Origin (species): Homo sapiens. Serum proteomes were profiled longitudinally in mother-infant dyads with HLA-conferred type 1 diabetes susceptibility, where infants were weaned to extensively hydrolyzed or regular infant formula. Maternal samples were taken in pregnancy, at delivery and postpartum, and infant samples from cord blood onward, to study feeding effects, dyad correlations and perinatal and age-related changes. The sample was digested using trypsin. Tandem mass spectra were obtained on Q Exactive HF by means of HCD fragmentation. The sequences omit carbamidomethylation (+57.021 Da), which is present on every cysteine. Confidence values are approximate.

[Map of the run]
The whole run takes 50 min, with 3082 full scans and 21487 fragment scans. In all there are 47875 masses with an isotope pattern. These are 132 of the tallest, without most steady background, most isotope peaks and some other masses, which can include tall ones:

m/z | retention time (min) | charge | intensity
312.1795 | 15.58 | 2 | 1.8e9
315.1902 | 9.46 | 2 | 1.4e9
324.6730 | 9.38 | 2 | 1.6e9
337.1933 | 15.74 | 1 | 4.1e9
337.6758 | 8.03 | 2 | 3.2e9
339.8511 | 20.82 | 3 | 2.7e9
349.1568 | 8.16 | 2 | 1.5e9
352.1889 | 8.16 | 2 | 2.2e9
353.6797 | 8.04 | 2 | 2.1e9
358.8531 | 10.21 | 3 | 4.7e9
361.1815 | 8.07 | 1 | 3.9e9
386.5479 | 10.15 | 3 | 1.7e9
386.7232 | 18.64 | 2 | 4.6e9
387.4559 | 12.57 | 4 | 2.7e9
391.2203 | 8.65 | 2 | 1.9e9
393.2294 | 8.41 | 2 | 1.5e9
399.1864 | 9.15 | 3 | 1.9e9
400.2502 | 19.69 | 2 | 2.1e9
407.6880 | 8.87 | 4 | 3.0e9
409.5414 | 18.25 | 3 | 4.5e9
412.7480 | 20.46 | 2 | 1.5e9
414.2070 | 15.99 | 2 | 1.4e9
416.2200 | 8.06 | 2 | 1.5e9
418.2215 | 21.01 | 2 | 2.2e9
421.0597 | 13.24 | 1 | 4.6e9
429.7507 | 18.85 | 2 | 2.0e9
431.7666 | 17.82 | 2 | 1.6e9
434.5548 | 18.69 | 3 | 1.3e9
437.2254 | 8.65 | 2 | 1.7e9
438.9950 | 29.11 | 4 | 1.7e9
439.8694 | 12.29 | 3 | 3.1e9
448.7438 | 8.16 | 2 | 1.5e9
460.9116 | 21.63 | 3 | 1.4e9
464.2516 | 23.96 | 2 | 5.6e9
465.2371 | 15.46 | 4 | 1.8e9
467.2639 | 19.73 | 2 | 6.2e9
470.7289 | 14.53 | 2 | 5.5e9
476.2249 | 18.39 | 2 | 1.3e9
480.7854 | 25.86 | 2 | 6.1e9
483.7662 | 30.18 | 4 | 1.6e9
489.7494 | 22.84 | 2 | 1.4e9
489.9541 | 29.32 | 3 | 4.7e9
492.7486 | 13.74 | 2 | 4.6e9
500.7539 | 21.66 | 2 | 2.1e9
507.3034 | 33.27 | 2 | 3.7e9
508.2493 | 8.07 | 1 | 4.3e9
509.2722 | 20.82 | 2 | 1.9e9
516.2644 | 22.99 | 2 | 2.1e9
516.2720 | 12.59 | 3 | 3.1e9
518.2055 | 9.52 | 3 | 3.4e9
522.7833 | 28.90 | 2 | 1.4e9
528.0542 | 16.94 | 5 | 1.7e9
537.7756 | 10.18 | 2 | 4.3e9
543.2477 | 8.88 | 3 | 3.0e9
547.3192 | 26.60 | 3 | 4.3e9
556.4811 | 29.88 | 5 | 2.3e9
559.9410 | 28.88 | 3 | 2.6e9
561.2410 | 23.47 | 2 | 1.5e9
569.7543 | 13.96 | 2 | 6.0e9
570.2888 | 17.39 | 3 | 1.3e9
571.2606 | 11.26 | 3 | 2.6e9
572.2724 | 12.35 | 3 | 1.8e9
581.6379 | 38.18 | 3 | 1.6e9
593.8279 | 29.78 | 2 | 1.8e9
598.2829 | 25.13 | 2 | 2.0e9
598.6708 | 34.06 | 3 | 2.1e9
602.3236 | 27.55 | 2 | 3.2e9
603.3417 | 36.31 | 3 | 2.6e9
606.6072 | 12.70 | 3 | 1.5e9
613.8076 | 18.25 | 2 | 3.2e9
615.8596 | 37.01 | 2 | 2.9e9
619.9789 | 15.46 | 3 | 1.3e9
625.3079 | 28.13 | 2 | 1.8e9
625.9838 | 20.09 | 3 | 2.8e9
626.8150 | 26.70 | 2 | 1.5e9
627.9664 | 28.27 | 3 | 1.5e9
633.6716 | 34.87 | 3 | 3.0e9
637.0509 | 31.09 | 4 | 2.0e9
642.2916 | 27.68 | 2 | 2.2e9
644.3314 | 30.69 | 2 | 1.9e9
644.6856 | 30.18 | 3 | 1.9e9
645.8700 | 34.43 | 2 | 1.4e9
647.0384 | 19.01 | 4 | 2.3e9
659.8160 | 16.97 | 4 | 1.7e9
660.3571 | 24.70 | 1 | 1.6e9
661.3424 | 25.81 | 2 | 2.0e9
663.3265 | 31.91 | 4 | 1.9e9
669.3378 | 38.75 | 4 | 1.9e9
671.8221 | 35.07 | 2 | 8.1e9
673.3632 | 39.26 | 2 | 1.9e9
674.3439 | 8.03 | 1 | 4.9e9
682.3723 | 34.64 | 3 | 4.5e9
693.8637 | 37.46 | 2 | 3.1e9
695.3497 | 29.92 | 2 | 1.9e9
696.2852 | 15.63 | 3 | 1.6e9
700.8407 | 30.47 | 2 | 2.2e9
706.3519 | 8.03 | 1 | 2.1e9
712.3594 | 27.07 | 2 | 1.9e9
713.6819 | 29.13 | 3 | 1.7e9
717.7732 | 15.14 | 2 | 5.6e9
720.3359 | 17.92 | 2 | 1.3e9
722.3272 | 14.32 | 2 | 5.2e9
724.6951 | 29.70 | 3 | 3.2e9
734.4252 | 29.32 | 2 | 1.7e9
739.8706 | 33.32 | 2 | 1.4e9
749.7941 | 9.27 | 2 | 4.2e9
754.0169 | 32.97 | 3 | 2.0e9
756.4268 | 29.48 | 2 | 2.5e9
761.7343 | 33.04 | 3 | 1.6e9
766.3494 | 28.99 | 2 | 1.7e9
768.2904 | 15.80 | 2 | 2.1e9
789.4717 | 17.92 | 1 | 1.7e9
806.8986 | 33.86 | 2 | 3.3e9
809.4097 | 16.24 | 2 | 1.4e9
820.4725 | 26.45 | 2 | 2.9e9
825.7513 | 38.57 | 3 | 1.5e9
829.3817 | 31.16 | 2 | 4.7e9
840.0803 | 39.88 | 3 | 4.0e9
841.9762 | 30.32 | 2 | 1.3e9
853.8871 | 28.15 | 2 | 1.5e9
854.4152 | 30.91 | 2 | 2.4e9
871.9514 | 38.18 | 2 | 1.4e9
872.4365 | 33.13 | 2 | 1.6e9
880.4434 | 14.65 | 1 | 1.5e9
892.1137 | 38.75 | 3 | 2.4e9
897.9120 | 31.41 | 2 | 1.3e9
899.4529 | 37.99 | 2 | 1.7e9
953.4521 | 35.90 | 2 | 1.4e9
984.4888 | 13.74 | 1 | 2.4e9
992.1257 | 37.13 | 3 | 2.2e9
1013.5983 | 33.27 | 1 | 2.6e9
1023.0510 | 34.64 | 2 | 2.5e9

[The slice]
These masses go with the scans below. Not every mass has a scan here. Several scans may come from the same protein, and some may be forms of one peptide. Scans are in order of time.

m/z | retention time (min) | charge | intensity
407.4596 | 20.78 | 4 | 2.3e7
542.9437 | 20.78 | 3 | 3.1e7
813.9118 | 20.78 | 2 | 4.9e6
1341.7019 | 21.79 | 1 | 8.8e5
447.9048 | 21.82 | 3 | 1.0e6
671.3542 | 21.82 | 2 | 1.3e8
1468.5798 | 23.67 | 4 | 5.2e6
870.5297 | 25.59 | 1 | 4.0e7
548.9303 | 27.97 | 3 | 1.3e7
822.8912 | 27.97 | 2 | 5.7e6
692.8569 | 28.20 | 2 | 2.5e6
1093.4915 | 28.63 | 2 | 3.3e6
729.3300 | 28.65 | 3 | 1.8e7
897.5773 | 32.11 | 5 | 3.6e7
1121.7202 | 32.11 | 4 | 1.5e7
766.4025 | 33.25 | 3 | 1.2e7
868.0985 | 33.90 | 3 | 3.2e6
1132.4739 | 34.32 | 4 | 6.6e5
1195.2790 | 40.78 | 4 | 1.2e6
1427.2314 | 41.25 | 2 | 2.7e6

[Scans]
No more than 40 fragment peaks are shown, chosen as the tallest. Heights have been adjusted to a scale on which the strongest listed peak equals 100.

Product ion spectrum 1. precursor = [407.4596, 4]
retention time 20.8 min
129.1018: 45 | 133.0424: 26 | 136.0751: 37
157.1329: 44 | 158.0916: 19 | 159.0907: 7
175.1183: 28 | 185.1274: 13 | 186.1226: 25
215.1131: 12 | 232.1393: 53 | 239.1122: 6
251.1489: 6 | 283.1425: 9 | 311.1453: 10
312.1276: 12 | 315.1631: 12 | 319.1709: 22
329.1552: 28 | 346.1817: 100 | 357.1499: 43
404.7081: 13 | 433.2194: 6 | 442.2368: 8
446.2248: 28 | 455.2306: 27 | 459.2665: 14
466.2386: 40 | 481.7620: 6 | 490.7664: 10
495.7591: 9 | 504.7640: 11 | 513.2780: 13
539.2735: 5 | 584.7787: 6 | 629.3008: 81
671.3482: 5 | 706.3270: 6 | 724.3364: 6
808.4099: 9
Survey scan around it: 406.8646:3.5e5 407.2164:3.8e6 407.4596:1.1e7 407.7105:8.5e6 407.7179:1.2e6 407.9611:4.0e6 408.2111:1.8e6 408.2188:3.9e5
Proposed sequence: GKEGWIHTVCINGR, probability 99%
From: Complement factor H (CFH, P08603)
Peak labels: 175.1183: y1 | 232.1393: y2 | 346.1817: y3 | 459.2665: y4 | 186.1226: b2 | 315.1631: b3 | 671.3482: b6 | 808.4099: b7 | 404.7081: b7 2+ | 455.2306: b8 2+ | 504.7640: b9 2+ | 584.7787: b10 2+ | 158.0916: y1-NH3 | 215.1131: y2-NH3 | 329.1552: y3-NH3 | 442.2368: y4-NH3 | 446.2248: b8-H2O 2+ | 495.7591: b9-H2O 2+ | 239.1122: int. HT | 251.1489: int. IH | 133.0424: imm(C(cam)) | 159.0907: imm(W)

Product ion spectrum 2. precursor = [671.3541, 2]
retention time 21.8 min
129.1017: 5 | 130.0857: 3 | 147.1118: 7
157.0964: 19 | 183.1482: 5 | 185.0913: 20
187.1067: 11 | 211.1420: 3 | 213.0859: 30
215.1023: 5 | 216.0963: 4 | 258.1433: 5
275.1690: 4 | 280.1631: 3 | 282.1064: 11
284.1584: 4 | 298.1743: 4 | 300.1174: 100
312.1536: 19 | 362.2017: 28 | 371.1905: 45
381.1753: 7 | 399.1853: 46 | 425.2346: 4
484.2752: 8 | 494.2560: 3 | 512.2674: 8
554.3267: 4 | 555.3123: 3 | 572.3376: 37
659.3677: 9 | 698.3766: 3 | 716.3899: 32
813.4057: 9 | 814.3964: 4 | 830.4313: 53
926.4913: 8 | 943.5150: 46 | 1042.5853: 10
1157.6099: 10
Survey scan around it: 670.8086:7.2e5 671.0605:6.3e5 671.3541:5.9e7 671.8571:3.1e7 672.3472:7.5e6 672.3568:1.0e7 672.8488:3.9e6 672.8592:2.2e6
Proposed sequence: SPDVINGSPISQK, probability 99%
From: Complement factor H (CFH, P08603)
Peak labels: 147.1118: y1 | 275.1690: y2 | 362.2017: y3 | 572.3376: y5 | 659.3677: y6 | 716.3899: y7 | 830.4313: y8 | 943.5150: y9 | 1042.5853: y10 | 1157.6099: y11 | 185.0913: b2 | 300.1174: b3 | 399.1853: b4 | 512.2674: b5 | 129.1017: y1-H2O | 130.0857: y1-NH3 | 258.1433: y2-NH3 | 554.3267: y5-H2O | 555.3123: y5-NH3 | 698.3766: y7-H2O | 813.4057: y8-NH3 | 926.4913: y9-NH3 | 282.1064: b3-H2O | 381.1753: b4-H2O | 494.2560: b5-H2O | 157.0964: a2 | 371.1905: a4 | 484.2752: a5 | 183.1482: int. PI-CO | 187.1067: int. DV-CO | 211.1420: int. PI | 213.0859: int. PD | 215.1023: int. DV | 216.0963: int. SQ | 280.1631: int. SPI-H2O | 298.1743: int. SPI | 312.1536: int. PDV | 425.2346: int. PDVI

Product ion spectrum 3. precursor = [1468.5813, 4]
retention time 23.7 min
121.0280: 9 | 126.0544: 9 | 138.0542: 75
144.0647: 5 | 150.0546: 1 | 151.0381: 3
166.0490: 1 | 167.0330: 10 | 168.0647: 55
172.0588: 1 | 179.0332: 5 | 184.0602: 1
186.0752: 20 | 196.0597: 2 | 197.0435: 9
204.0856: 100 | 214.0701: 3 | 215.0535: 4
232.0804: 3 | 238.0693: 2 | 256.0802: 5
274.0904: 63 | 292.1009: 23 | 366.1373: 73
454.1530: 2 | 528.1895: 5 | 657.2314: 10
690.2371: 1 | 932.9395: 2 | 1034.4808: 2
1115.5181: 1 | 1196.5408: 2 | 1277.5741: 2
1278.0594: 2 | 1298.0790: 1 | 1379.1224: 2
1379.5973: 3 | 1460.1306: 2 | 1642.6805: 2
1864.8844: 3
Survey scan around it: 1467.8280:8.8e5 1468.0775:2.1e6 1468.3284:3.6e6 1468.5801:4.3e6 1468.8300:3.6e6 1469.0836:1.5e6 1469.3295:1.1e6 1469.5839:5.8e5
Proposed sequence: none found

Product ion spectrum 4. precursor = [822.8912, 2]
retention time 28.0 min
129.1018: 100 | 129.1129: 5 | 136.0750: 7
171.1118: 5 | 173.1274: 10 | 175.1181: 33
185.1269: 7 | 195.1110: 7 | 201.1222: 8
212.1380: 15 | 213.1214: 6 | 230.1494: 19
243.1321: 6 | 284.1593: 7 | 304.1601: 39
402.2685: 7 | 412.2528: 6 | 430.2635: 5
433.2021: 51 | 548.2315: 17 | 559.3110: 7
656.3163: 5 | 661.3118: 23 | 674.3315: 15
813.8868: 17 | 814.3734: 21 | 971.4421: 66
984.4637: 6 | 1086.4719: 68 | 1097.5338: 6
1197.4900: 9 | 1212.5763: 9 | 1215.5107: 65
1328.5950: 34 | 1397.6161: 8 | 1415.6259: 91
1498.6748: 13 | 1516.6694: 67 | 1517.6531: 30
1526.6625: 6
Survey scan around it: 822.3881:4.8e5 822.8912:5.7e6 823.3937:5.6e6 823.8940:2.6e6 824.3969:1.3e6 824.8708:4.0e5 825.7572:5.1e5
Proposed sequence: KTSLEDFYLDEER, probability 99%
From: Pigment epithelium-derived factor (SERPINF1, P36955)
Peak labels: 175.1181: y1 | 304.1601: y2 | 433.2021: y3 | 548.2315: y4 | 661.3118: y5 | 971.4421: y7 | 1086.4719: y8 | 1215.5107: y9 | 1328.5950: y10 | 1415.6259: y11 | 1516.6694: y12 | 230.1494: b2 | 430.2635: b4 | 559.3110: b5 | 674.3315: b6 | 984.4637: b8 | 1212.5763: b10 | 1197.4900: y9-H2O | 1397.6161: y11-H2O | 1498.6748: y12-H2O | 212.1380: b2-H2O | 213.1214: b2-NH3 | 412.2528: b4-H2O | 656.3163: b6-H2O | 402.2685: a4 | 813.8868: p-H2O 2+ | 814.3734: p-NH3 2+ | 173.1274: int. SL-CO | 201.1222: int. SL | 243.1321: int. LE | 129.1129: imm(R) | 136.0750: imm(Y)

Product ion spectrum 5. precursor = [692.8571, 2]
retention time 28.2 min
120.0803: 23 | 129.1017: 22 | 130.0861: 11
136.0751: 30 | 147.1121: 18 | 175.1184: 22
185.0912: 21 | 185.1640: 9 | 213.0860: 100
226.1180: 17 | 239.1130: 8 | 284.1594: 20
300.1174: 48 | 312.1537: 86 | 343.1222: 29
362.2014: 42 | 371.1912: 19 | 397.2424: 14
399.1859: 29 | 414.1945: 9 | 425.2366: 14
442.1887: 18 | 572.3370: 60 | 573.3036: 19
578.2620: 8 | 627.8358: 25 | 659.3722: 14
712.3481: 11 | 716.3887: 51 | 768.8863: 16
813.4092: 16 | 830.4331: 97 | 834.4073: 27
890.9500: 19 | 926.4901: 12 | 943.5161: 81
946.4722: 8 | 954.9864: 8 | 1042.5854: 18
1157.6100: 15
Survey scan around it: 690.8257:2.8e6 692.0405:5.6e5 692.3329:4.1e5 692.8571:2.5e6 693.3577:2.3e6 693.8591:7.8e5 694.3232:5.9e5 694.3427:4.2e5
Against scan 2, this peptide measures about 43.01 Da heavier. The peaks in common include that scan's y3, y5, y6, y7, y8, y9, y10 and y11. Shifted by that mass: scan 2's b3 to 343.1222, b4 to 442.1887.
Proposed sequence: [+43.0058]-SPDVINGSPISQK, probability 85%
From: Complement factor H (CFH, P08603)
Peak labels: 147.1121: y1 | 362.2014: y3 | 572.3370: y5 | 659.3722: y6 | 716.3887: y7 | 830.4331: y8 | 943.5161: y9 | 1042.5854: y10 | 1157.6100: y11 | 627.8358: y12 2+ | 343.1222: b3 | 442.1887: b4 | 129.1017: y1-H2O | 130.0861: y1-NH3 | 813.4092: y8-NH3 | 926.4901: y9-NH3 | 414.1945: a4 | 185.0912: int. SP | 213.0860: int. PD | 312.1537: int. PDV | 425.2366: int. PDVI

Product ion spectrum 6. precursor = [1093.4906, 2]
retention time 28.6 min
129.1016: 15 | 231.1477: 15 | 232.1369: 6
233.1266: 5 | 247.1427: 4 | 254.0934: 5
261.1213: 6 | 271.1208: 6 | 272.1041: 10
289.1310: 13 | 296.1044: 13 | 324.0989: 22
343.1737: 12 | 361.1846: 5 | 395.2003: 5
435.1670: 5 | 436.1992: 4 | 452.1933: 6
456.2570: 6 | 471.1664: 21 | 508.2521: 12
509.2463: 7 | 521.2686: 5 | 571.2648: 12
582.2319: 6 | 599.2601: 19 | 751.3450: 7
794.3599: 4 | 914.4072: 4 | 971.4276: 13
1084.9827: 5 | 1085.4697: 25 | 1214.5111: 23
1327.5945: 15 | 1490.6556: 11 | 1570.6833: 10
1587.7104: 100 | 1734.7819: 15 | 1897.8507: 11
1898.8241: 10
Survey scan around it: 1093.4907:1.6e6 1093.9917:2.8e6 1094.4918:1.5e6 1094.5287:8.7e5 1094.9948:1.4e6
Proposed sequence: KCYFPYLENGYNQNYGR, probability 99%
From: Complement factor H (CFH, P08603) (or a close relative)
Peak labels: 232.1369: y2 | 395.2003: y3 | 509.2463: y4 | 751.3450: y6 | 914.4072: y7 | 971.4276: y8 | 1085.4697: y9 | 1214.5111: y10 | 1327.5945: y11 | 1490.6556: y12 | 1587.7104: y13 | 794.3599: y13 2+ | 1734.7819: y14 | 1897.8507: y15 | 289.1310: b2 | 452.1933: b3 | 599.2601: b4 | 1570.6833: y13-NH3 | 271.1208: b2-H2O | 272.1041: b2-NH3 | 435.1670: b3-NH3 | 582.2319: b4-NH3 | 571.2648: a4 | 233.1266: int. PY-CO | 261.1213: int. PY | 296.1044: int. CY-CO | 324.0989: int. CY | 471.1664: int. CYF

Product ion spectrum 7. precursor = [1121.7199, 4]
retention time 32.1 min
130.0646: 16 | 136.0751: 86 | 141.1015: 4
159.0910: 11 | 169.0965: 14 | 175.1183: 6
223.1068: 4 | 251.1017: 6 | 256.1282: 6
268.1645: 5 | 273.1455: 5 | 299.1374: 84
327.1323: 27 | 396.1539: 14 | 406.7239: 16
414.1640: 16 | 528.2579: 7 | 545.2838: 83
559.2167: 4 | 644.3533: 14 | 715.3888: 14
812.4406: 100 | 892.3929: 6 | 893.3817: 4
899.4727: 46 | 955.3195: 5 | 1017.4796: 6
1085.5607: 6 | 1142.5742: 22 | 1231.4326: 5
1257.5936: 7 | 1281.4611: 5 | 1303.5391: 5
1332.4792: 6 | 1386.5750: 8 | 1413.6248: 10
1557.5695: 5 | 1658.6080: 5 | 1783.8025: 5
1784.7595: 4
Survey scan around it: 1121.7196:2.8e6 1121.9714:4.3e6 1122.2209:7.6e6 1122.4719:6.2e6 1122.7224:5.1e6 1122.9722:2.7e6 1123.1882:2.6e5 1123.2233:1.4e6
Proposed sequence: YYSYYCDEHFETPSGSYWDHIHCTQDGWSPAVPCLR, probability 90%
From: Complement factor H (CFH, P08603)
Peak labels: 175.1183: y1 | 545.2838: y4 | 273.1455: y4 2+ | 644.3533: y5 | 715.3888: y6 | 812.4406: y7 | 406.7239: y7 2+ | 899.4727: y8 | 1085.5607: y9 | 1142.5742: y10 | 1257.5936: y11 | 1783.8025: y15 | 892.3929: y15 2+ | 1017.4796: y17 2+ | 1413.6248: y24 2+ | 1386.5750: y34 3+ | 327.1323: b2 | 414.1640: b3 | 1557.5695: b11 | 1658.6080: b12 | 528.2579: y4-NH3 | 396.1539: b3-H2O | 559.2167: b4-H2O | 299.1374: a2 | 141.1015: int. PA-CO | 169.0965: int. PA | 223.1068: int. YS-CO | 251.1017: int. YS | 256.1282: int. SPA | 268.1645: int. PAV | 136.0751: imm(Y) | 159.0910: imm(W)

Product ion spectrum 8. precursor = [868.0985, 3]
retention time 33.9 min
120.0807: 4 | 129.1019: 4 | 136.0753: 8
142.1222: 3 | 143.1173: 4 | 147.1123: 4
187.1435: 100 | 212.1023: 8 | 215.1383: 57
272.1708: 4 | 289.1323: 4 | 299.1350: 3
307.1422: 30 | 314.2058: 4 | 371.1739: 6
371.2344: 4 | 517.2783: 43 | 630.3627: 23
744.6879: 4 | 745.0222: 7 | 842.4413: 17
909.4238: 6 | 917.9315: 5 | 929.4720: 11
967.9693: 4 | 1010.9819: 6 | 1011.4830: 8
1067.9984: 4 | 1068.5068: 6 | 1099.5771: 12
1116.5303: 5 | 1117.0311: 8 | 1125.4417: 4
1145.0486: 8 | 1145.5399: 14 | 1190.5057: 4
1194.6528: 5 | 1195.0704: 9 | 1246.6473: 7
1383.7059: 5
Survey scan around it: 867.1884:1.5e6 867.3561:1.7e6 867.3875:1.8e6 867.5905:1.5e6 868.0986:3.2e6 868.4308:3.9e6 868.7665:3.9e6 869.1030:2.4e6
Proposed sequence: TIVGPNSVQCYHFGLSPDLPICK, probability 99%
From: Complement factor H (CFH, P08603)
Peak labels: 147.1123: y1 | 307.1422: y2 | 517.2783: y4 | 630.3627: y5 | 842.4413: y7 | 929.4720: y8 | 1099.5771: y10 | 1246.6473: y11 | 1383.7059: y12 | 917.9315: y15 2+ | 1010.9819: y17 2+ | 1067.9984: y18 2+ | 1116.5303: y19 2+ | 1145.0486: y20 2+ | 215.1383: b2 | 314.2058: b3 | 129.1019: y1-H2O | 289.1323: y2-H2O | 909.4238: y15-NH3 2+ | 187.1435: a2 | 212.1023: int. PN | 299.1350: int. PNS | 371.1739: int. PIC | 120.0807: imm(F) | 136.0753: imm(Y) | 1011.4830: y17 2+ isotope | 1068.5068: y18 2+ isotope | 1117.0311: y19 2+ isotope

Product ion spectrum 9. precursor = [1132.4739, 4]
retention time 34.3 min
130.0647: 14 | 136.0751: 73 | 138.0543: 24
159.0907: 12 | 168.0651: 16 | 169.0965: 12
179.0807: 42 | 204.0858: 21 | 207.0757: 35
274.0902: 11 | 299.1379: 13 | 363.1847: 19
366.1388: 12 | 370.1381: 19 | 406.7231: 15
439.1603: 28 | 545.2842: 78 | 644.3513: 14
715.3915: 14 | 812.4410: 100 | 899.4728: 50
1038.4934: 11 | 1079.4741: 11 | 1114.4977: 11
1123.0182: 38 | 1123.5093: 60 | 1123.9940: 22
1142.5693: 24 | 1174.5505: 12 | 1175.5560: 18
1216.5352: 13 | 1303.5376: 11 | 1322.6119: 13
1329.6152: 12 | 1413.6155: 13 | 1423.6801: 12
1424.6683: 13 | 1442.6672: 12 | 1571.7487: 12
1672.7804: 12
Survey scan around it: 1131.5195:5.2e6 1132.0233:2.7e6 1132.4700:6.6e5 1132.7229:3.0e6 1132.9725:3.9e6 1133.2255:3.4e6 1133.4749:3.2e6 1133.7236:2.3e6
Proposed sequence: [+43.0058]-YYSYYCDEHFETPSGSYWDHIHCTQDGWSPAVPCLR, probability 40%
From: Complement factor H (CFH, P08603), if the peptide is right
Peak labels: 545.2842: y4 | 644.3513: y5 | 715.3915: y6 | 812.4410: y7 | 406.7231: y7 2+ | 899.4728: y8 | 1142.5693: y10 | 1413.6155: y24 2+ | 207.0757: b1 | 370.1381: b2 | 439.1603: b3-H2O | 179.0807: a1 | 169.0965: int. PA | 136.0751: imm(Y) | 159.0907: imm(W)

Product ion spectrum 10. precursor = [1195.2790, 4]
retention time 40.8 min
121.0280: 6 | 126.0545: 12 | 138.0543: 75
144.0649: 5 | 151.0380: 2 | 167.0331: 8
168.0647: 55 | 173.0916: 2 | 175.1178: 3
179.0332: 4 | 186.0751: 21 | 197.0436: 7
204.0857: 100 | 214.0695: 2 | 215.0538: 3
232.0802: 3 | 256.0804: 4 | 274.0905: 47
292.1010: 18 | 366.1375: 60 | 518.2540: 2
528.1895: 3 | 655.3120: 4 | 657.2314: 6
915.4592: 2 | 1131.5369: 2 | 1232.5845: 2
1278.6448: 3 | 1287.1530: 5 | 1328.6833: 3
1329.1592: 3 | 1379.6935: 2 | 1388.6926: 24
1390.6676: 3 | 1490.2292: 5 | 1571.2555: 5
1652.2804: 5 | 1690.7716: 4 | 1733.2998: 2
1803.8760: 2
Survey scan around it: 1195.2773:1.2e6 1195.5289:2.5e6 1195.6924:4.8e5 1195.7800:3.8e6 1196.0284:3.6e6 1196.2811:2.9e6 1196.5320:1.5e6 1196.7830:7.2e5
Proposed sequence: VTQN[+2204.7724]LTLIEESLTSEFIHDIDR, probability 90%
From: Pigment epithelium-derived factor (SERPINF1, P36955)
Peak labels: 175.1178: y1 | 518.2540: y4 | 655.3120: y5 | 915.4592: y7 | 1131.5369: y9 | 1232.5845: y10 | 1690.7716: y14 | 1803.8760: y15 | 138.0543: ox HexNAc fragment | 144.0649: ox HexNAc fragment | 168.0647: ox HexNAc-2H2O | 186.0751: ox HexNAc-H2O | 204.0857: ox HexNAc | 274.0905: ox NeuAc-H2O | 292.1010: ox NeuAc | 366.1375: ox HexHexNAc | 528.1895: ox Hex2HexNAc | 657.2314: ox HexHexNAcNeuAc | 1287.1530: Y0 2+ | 1388.6926: Y1 2+ | 1490.2292: Y2 2+ | 1571.2555: Y3 2+ | 1652.2804: Y4 2+ | 1733.2998: Y5 2+

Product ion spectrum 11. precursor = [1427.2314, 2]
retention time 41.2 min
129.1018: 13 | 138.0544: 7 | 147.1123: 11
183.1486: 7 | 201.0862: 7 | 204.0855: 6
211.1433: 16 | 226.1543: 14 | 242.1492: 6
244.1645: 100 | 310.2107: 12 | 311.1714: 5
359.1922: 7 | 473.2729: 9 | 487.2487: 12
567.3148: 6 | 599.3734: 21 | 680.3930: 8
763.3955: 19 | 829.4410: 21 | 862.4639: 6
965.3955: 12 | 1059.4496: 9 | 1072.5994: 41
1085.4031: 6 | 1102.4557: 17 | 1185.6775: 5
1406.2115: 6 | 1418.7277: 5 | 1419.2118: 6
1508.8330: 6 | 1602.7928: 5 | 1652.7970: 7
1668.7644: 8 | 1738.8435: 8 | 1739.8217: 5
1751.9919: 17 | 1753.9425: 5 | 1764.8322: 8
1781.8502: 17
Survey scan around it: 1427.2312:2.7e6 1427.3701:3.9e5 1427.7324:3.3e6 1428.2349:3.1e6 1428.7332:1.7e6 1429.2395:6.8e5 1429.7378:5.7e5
Proposed sequence: [+43.0058]-VVSMDENFHPLNELIPLVYIQDPK, probability 35%
From: Alpha-2-macroglobulin (A2M, P01023), if the peptide is right
Peak labels: 147.1123: y1 | 244.1645: y2 | 359.1922: y3 | 487.2487: y4 | 763.3955: y6 | 862.4639: y7 | 1072.5994: y9 | 1185.6775: y10 | 1751.9919: y15 | 242.1492: b2 | 965.3955: b8 | 1102.4557: b9 | 1668.7644: b14 | 1781.8502: b15 | 129.1018: y1-H2O | 226.1543: y2-H2O | 311.1714: b3-H2O | 1764.8322: b15-NH3 | 183.1486: int. PL-CO | 211.1433: int. PL | 310.2107: int. PLV | 473.2729: int. PLVY | 567.3148: int. PLNEL | 680.3930: int. PLNELI

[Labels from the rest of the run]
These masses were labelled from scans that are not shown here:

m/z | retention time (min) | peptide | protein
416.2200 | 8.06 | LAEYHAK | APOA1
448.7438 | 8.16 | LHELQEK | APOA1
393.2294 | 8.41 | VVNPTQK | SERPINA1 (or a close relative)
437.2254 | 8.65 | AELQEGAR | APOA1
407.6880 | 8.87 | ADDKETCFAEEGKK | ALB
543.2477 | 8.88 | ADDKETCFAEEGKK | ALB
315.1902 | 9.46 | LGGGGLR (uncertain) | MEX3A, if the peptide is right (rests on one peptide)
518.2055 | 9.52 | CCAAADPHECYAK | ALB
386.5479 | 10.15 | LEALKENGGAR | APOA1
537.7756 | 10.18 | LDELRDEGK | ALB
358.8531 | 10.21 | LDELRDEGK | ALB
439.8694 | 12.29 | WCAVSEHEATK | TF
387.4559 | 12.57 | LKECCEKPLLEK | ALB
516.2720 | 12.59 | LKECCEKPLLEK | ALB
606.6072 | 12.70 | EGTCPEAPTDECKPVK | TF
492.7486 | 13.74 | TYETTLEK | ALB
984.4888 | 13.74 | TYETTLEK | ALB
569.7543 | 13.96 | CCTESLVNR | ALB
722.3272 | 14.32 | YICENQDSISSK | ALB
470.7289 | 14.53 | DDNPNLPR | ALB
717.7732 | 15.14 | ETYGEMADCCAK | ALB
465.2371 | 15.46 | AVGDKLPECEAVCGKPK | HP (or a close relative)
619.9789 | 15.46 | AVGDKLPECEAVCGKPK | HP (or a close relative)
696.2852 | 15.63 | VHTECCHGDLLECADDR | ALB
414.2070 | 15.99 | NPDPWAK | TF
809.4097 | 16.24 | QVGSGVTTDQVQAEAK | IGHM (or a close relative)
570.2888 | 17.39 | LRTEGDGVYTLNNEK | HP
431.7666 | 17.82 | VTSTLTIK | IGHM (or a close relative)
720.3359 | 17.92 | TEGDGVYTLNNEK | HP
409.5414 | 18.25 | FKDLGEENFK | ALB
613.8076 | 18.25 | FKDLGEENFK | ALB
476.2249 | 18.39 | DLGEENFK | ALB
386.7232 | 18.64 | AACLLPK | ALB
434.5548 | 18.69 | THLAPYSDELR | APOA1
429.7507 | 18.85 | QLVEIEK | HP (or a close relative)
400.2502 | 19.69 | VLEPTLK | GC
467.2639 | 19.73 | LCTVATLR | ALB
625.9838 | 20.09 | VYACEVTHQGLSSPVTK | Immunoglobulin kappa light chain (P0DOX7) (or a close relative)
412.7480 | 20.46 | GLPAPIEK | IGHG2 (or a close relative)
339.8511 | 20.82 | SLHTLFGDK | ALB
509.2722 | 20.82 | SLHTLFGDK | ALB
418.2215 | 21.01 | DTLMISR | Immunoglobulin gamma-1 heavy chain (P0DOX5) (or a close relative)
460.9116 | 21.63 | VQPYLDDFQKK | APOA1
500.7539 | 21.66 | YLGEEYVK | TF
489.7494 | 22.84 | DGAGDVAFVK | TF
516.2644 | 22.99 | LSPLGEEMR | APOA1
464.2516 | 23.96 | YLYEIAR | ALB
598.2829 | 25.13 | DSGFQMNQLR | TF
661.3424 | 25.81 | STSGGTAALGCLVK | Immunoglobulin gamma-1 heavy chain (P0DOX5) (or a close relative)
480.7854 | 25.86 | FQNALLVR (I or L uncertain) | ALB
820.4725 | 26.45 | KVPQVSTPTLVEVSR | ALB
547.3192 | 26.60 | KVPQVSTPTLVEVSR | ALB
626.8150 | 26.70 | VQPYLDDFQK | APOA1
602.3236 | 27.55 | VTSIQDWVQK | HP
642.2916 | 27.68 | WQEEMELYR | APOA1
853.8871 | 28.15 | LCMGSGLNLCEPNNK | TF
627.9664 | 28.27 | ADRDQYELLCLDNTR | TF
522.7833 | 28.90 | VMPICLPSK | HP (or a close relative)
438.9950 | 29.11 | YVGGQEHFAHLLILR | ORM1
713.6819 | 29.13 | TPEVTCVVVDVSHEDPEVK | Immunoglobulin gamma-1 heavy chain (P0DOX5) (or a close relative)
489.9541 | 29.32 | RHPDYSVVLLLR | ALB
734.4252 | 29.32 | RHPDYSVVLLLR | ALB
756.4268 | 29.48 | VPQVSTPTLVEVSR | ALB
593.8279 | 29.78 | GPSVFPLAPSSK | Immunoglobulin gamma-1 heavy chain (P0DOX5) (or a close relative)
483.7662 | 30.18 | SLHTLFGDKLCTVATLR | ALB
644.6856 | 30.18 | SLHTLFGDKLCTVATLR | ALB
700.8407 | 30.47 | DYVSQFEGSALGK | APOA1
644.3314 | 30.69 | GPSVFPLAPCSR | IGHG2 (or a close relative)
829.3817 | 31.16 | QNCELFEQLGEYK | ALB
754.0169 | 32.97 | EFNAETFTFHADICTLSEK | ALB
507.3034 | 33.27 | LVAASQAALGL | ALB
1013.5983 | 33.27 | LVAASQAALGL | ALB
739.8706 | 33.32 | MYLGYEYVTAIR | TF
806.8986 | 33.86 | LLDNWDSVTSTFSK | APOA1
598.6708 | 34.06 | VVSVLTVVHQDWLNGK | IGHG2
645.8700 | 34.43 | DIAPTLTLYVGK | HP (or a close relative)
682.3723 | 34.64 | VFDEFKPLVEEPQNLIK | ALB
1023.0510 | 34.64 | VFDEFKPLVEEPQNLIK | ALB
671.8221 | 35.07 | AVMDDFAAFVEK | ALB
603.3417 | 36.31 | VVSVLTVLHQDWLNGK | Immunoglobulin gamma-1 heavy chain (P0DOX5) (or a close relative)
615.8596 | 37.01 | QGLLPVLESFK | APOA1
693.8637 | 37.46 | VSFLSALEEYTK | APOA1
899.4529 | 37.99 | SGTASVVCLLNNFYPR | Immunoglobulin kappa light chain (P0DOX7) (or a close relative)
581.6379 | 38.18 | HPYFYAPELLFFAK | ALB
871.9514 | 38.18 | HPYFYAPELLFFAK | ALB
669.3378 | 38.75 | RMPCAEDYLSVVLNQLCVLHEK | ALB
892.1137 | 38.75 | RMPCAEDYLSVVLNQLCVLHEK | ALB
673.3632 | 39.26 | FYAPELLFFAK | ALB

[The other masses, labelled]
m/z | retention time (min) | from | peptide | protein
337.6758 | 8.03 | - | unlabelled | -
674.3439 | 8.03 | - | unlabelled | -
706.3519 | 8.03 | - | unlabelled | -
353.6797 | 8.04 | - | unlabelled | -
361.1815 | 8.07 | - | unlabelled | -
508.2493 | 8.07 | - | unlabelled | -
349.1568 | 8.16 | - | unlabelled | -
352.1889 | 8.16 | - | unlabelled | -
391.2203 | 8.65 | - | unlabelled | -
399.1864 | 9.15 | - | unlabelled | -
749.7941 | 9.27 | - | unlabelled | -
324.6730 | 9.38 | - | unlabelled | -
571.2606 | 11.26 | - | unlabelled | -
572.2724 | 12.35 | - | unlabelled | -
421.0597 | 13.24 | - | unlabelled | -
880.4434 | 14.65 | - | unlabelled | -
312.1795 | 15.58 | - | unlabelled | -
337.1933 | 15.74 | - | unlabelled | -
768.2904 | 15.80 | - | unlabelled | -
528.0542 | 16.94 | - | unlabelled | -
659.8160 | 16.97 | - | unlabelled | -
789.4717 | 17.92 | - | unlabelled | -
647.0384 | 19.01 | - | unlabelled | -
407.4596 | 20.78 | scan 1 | GKEGWIHTVCINGR | CFH
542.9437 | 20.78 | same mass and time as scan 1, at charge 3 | GKEGWIHTVCINGR | CFH
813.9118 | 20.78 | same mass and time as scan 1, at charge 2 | GKEGWIHTVCINGR | CFH
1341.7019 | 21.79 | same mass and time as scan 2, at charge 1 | SPDVINGSPISQK | CFH
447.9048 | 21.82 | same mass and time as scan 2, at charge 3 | SPDVINGSPISQK | CFH
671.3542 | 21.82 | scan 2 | SPDVINGSPISQK | CFH
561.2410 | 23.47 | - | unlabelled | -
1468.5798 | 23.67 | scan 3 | unlabelled | -
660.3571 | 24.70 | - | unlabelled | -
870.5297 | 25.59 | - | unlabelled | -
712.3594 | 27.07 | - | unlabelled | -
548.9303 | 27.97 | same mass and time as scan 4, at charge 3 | KTSLEDFYLDEER | SERPINF1
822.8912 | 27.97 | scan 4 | KTSLEDFYLDEER | SERPINF1
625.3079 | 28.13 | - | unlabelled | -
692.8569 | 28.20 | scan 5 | [+43.0058]-SPDVINGSPISQK | CFH
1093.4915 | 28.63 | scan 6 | KCYFPYLENGYNQNYGR | CFH (or a close relative)
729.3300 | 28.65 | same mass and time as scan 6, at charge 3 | KCYFPYLENGYNQNYGR | CFH (or a close relative)
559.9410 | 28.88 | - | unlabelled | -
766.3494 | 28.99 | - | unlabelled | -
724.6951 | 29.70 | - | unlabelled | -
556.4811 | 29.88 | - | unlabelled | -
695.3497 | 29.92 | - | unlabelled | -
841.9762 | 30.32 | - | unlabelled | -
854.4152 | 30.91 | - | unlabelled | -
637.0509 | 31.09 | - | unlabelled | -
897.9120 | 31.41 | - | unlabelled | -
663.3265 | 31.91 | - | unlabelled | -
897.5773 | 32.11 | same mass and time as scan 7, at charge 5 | YYSYYCDEHFETPSGSYWDHIHCTQDGWSPAVPCLR | CFH
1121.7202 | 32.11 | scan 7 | YYSYYCDEHFETPSGSYWDHIHCTQDGWSPAVPCLR | CFH
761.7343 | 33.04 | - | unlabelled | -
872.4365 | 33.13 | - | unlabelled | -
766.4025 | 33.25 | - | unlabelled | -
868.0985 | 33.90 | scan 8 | TIVGPNSVQCYHFGLSPDLPICK | CFH
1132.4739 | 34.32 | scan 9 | [+43.0058]-YYSYYCDEHFETPSGSYWDHIHCTQDGWSPAVPCLR (only a guess) | CFH, if the peptide is right
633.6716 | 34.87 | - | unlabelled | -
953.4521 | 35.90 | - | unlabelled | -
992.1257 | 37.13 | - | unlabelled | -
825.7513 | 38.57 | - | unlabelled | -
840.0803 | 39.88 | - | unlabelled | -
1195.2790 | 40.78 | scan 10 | VTQN[+2204.7724]LTLIEESLTSEFIHDIDR | SERPINF1
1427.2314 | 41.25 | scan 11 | [+43.0058]-VVSMDENFHPLNELIPLVYIQDPK (only a guess) | A2M, if the peptide is right

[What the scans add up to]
- Scans 1, 2, 5, 6, 7 and 8: 5 peptides of Complement factor H (CFH, P08603). These scans cover residues 212-224, 352-404, 602-624 and 783-796 of its 1231 residues. 1 of the peptides could also come from a close relative. Scan 9 may belong here too.
- Scans 4 and 10: 2 peptides of Pigment epithelium-derived factor (SERPINF1, P36955). These scans cover residues 225-237 and 282-303 of its 418 residues.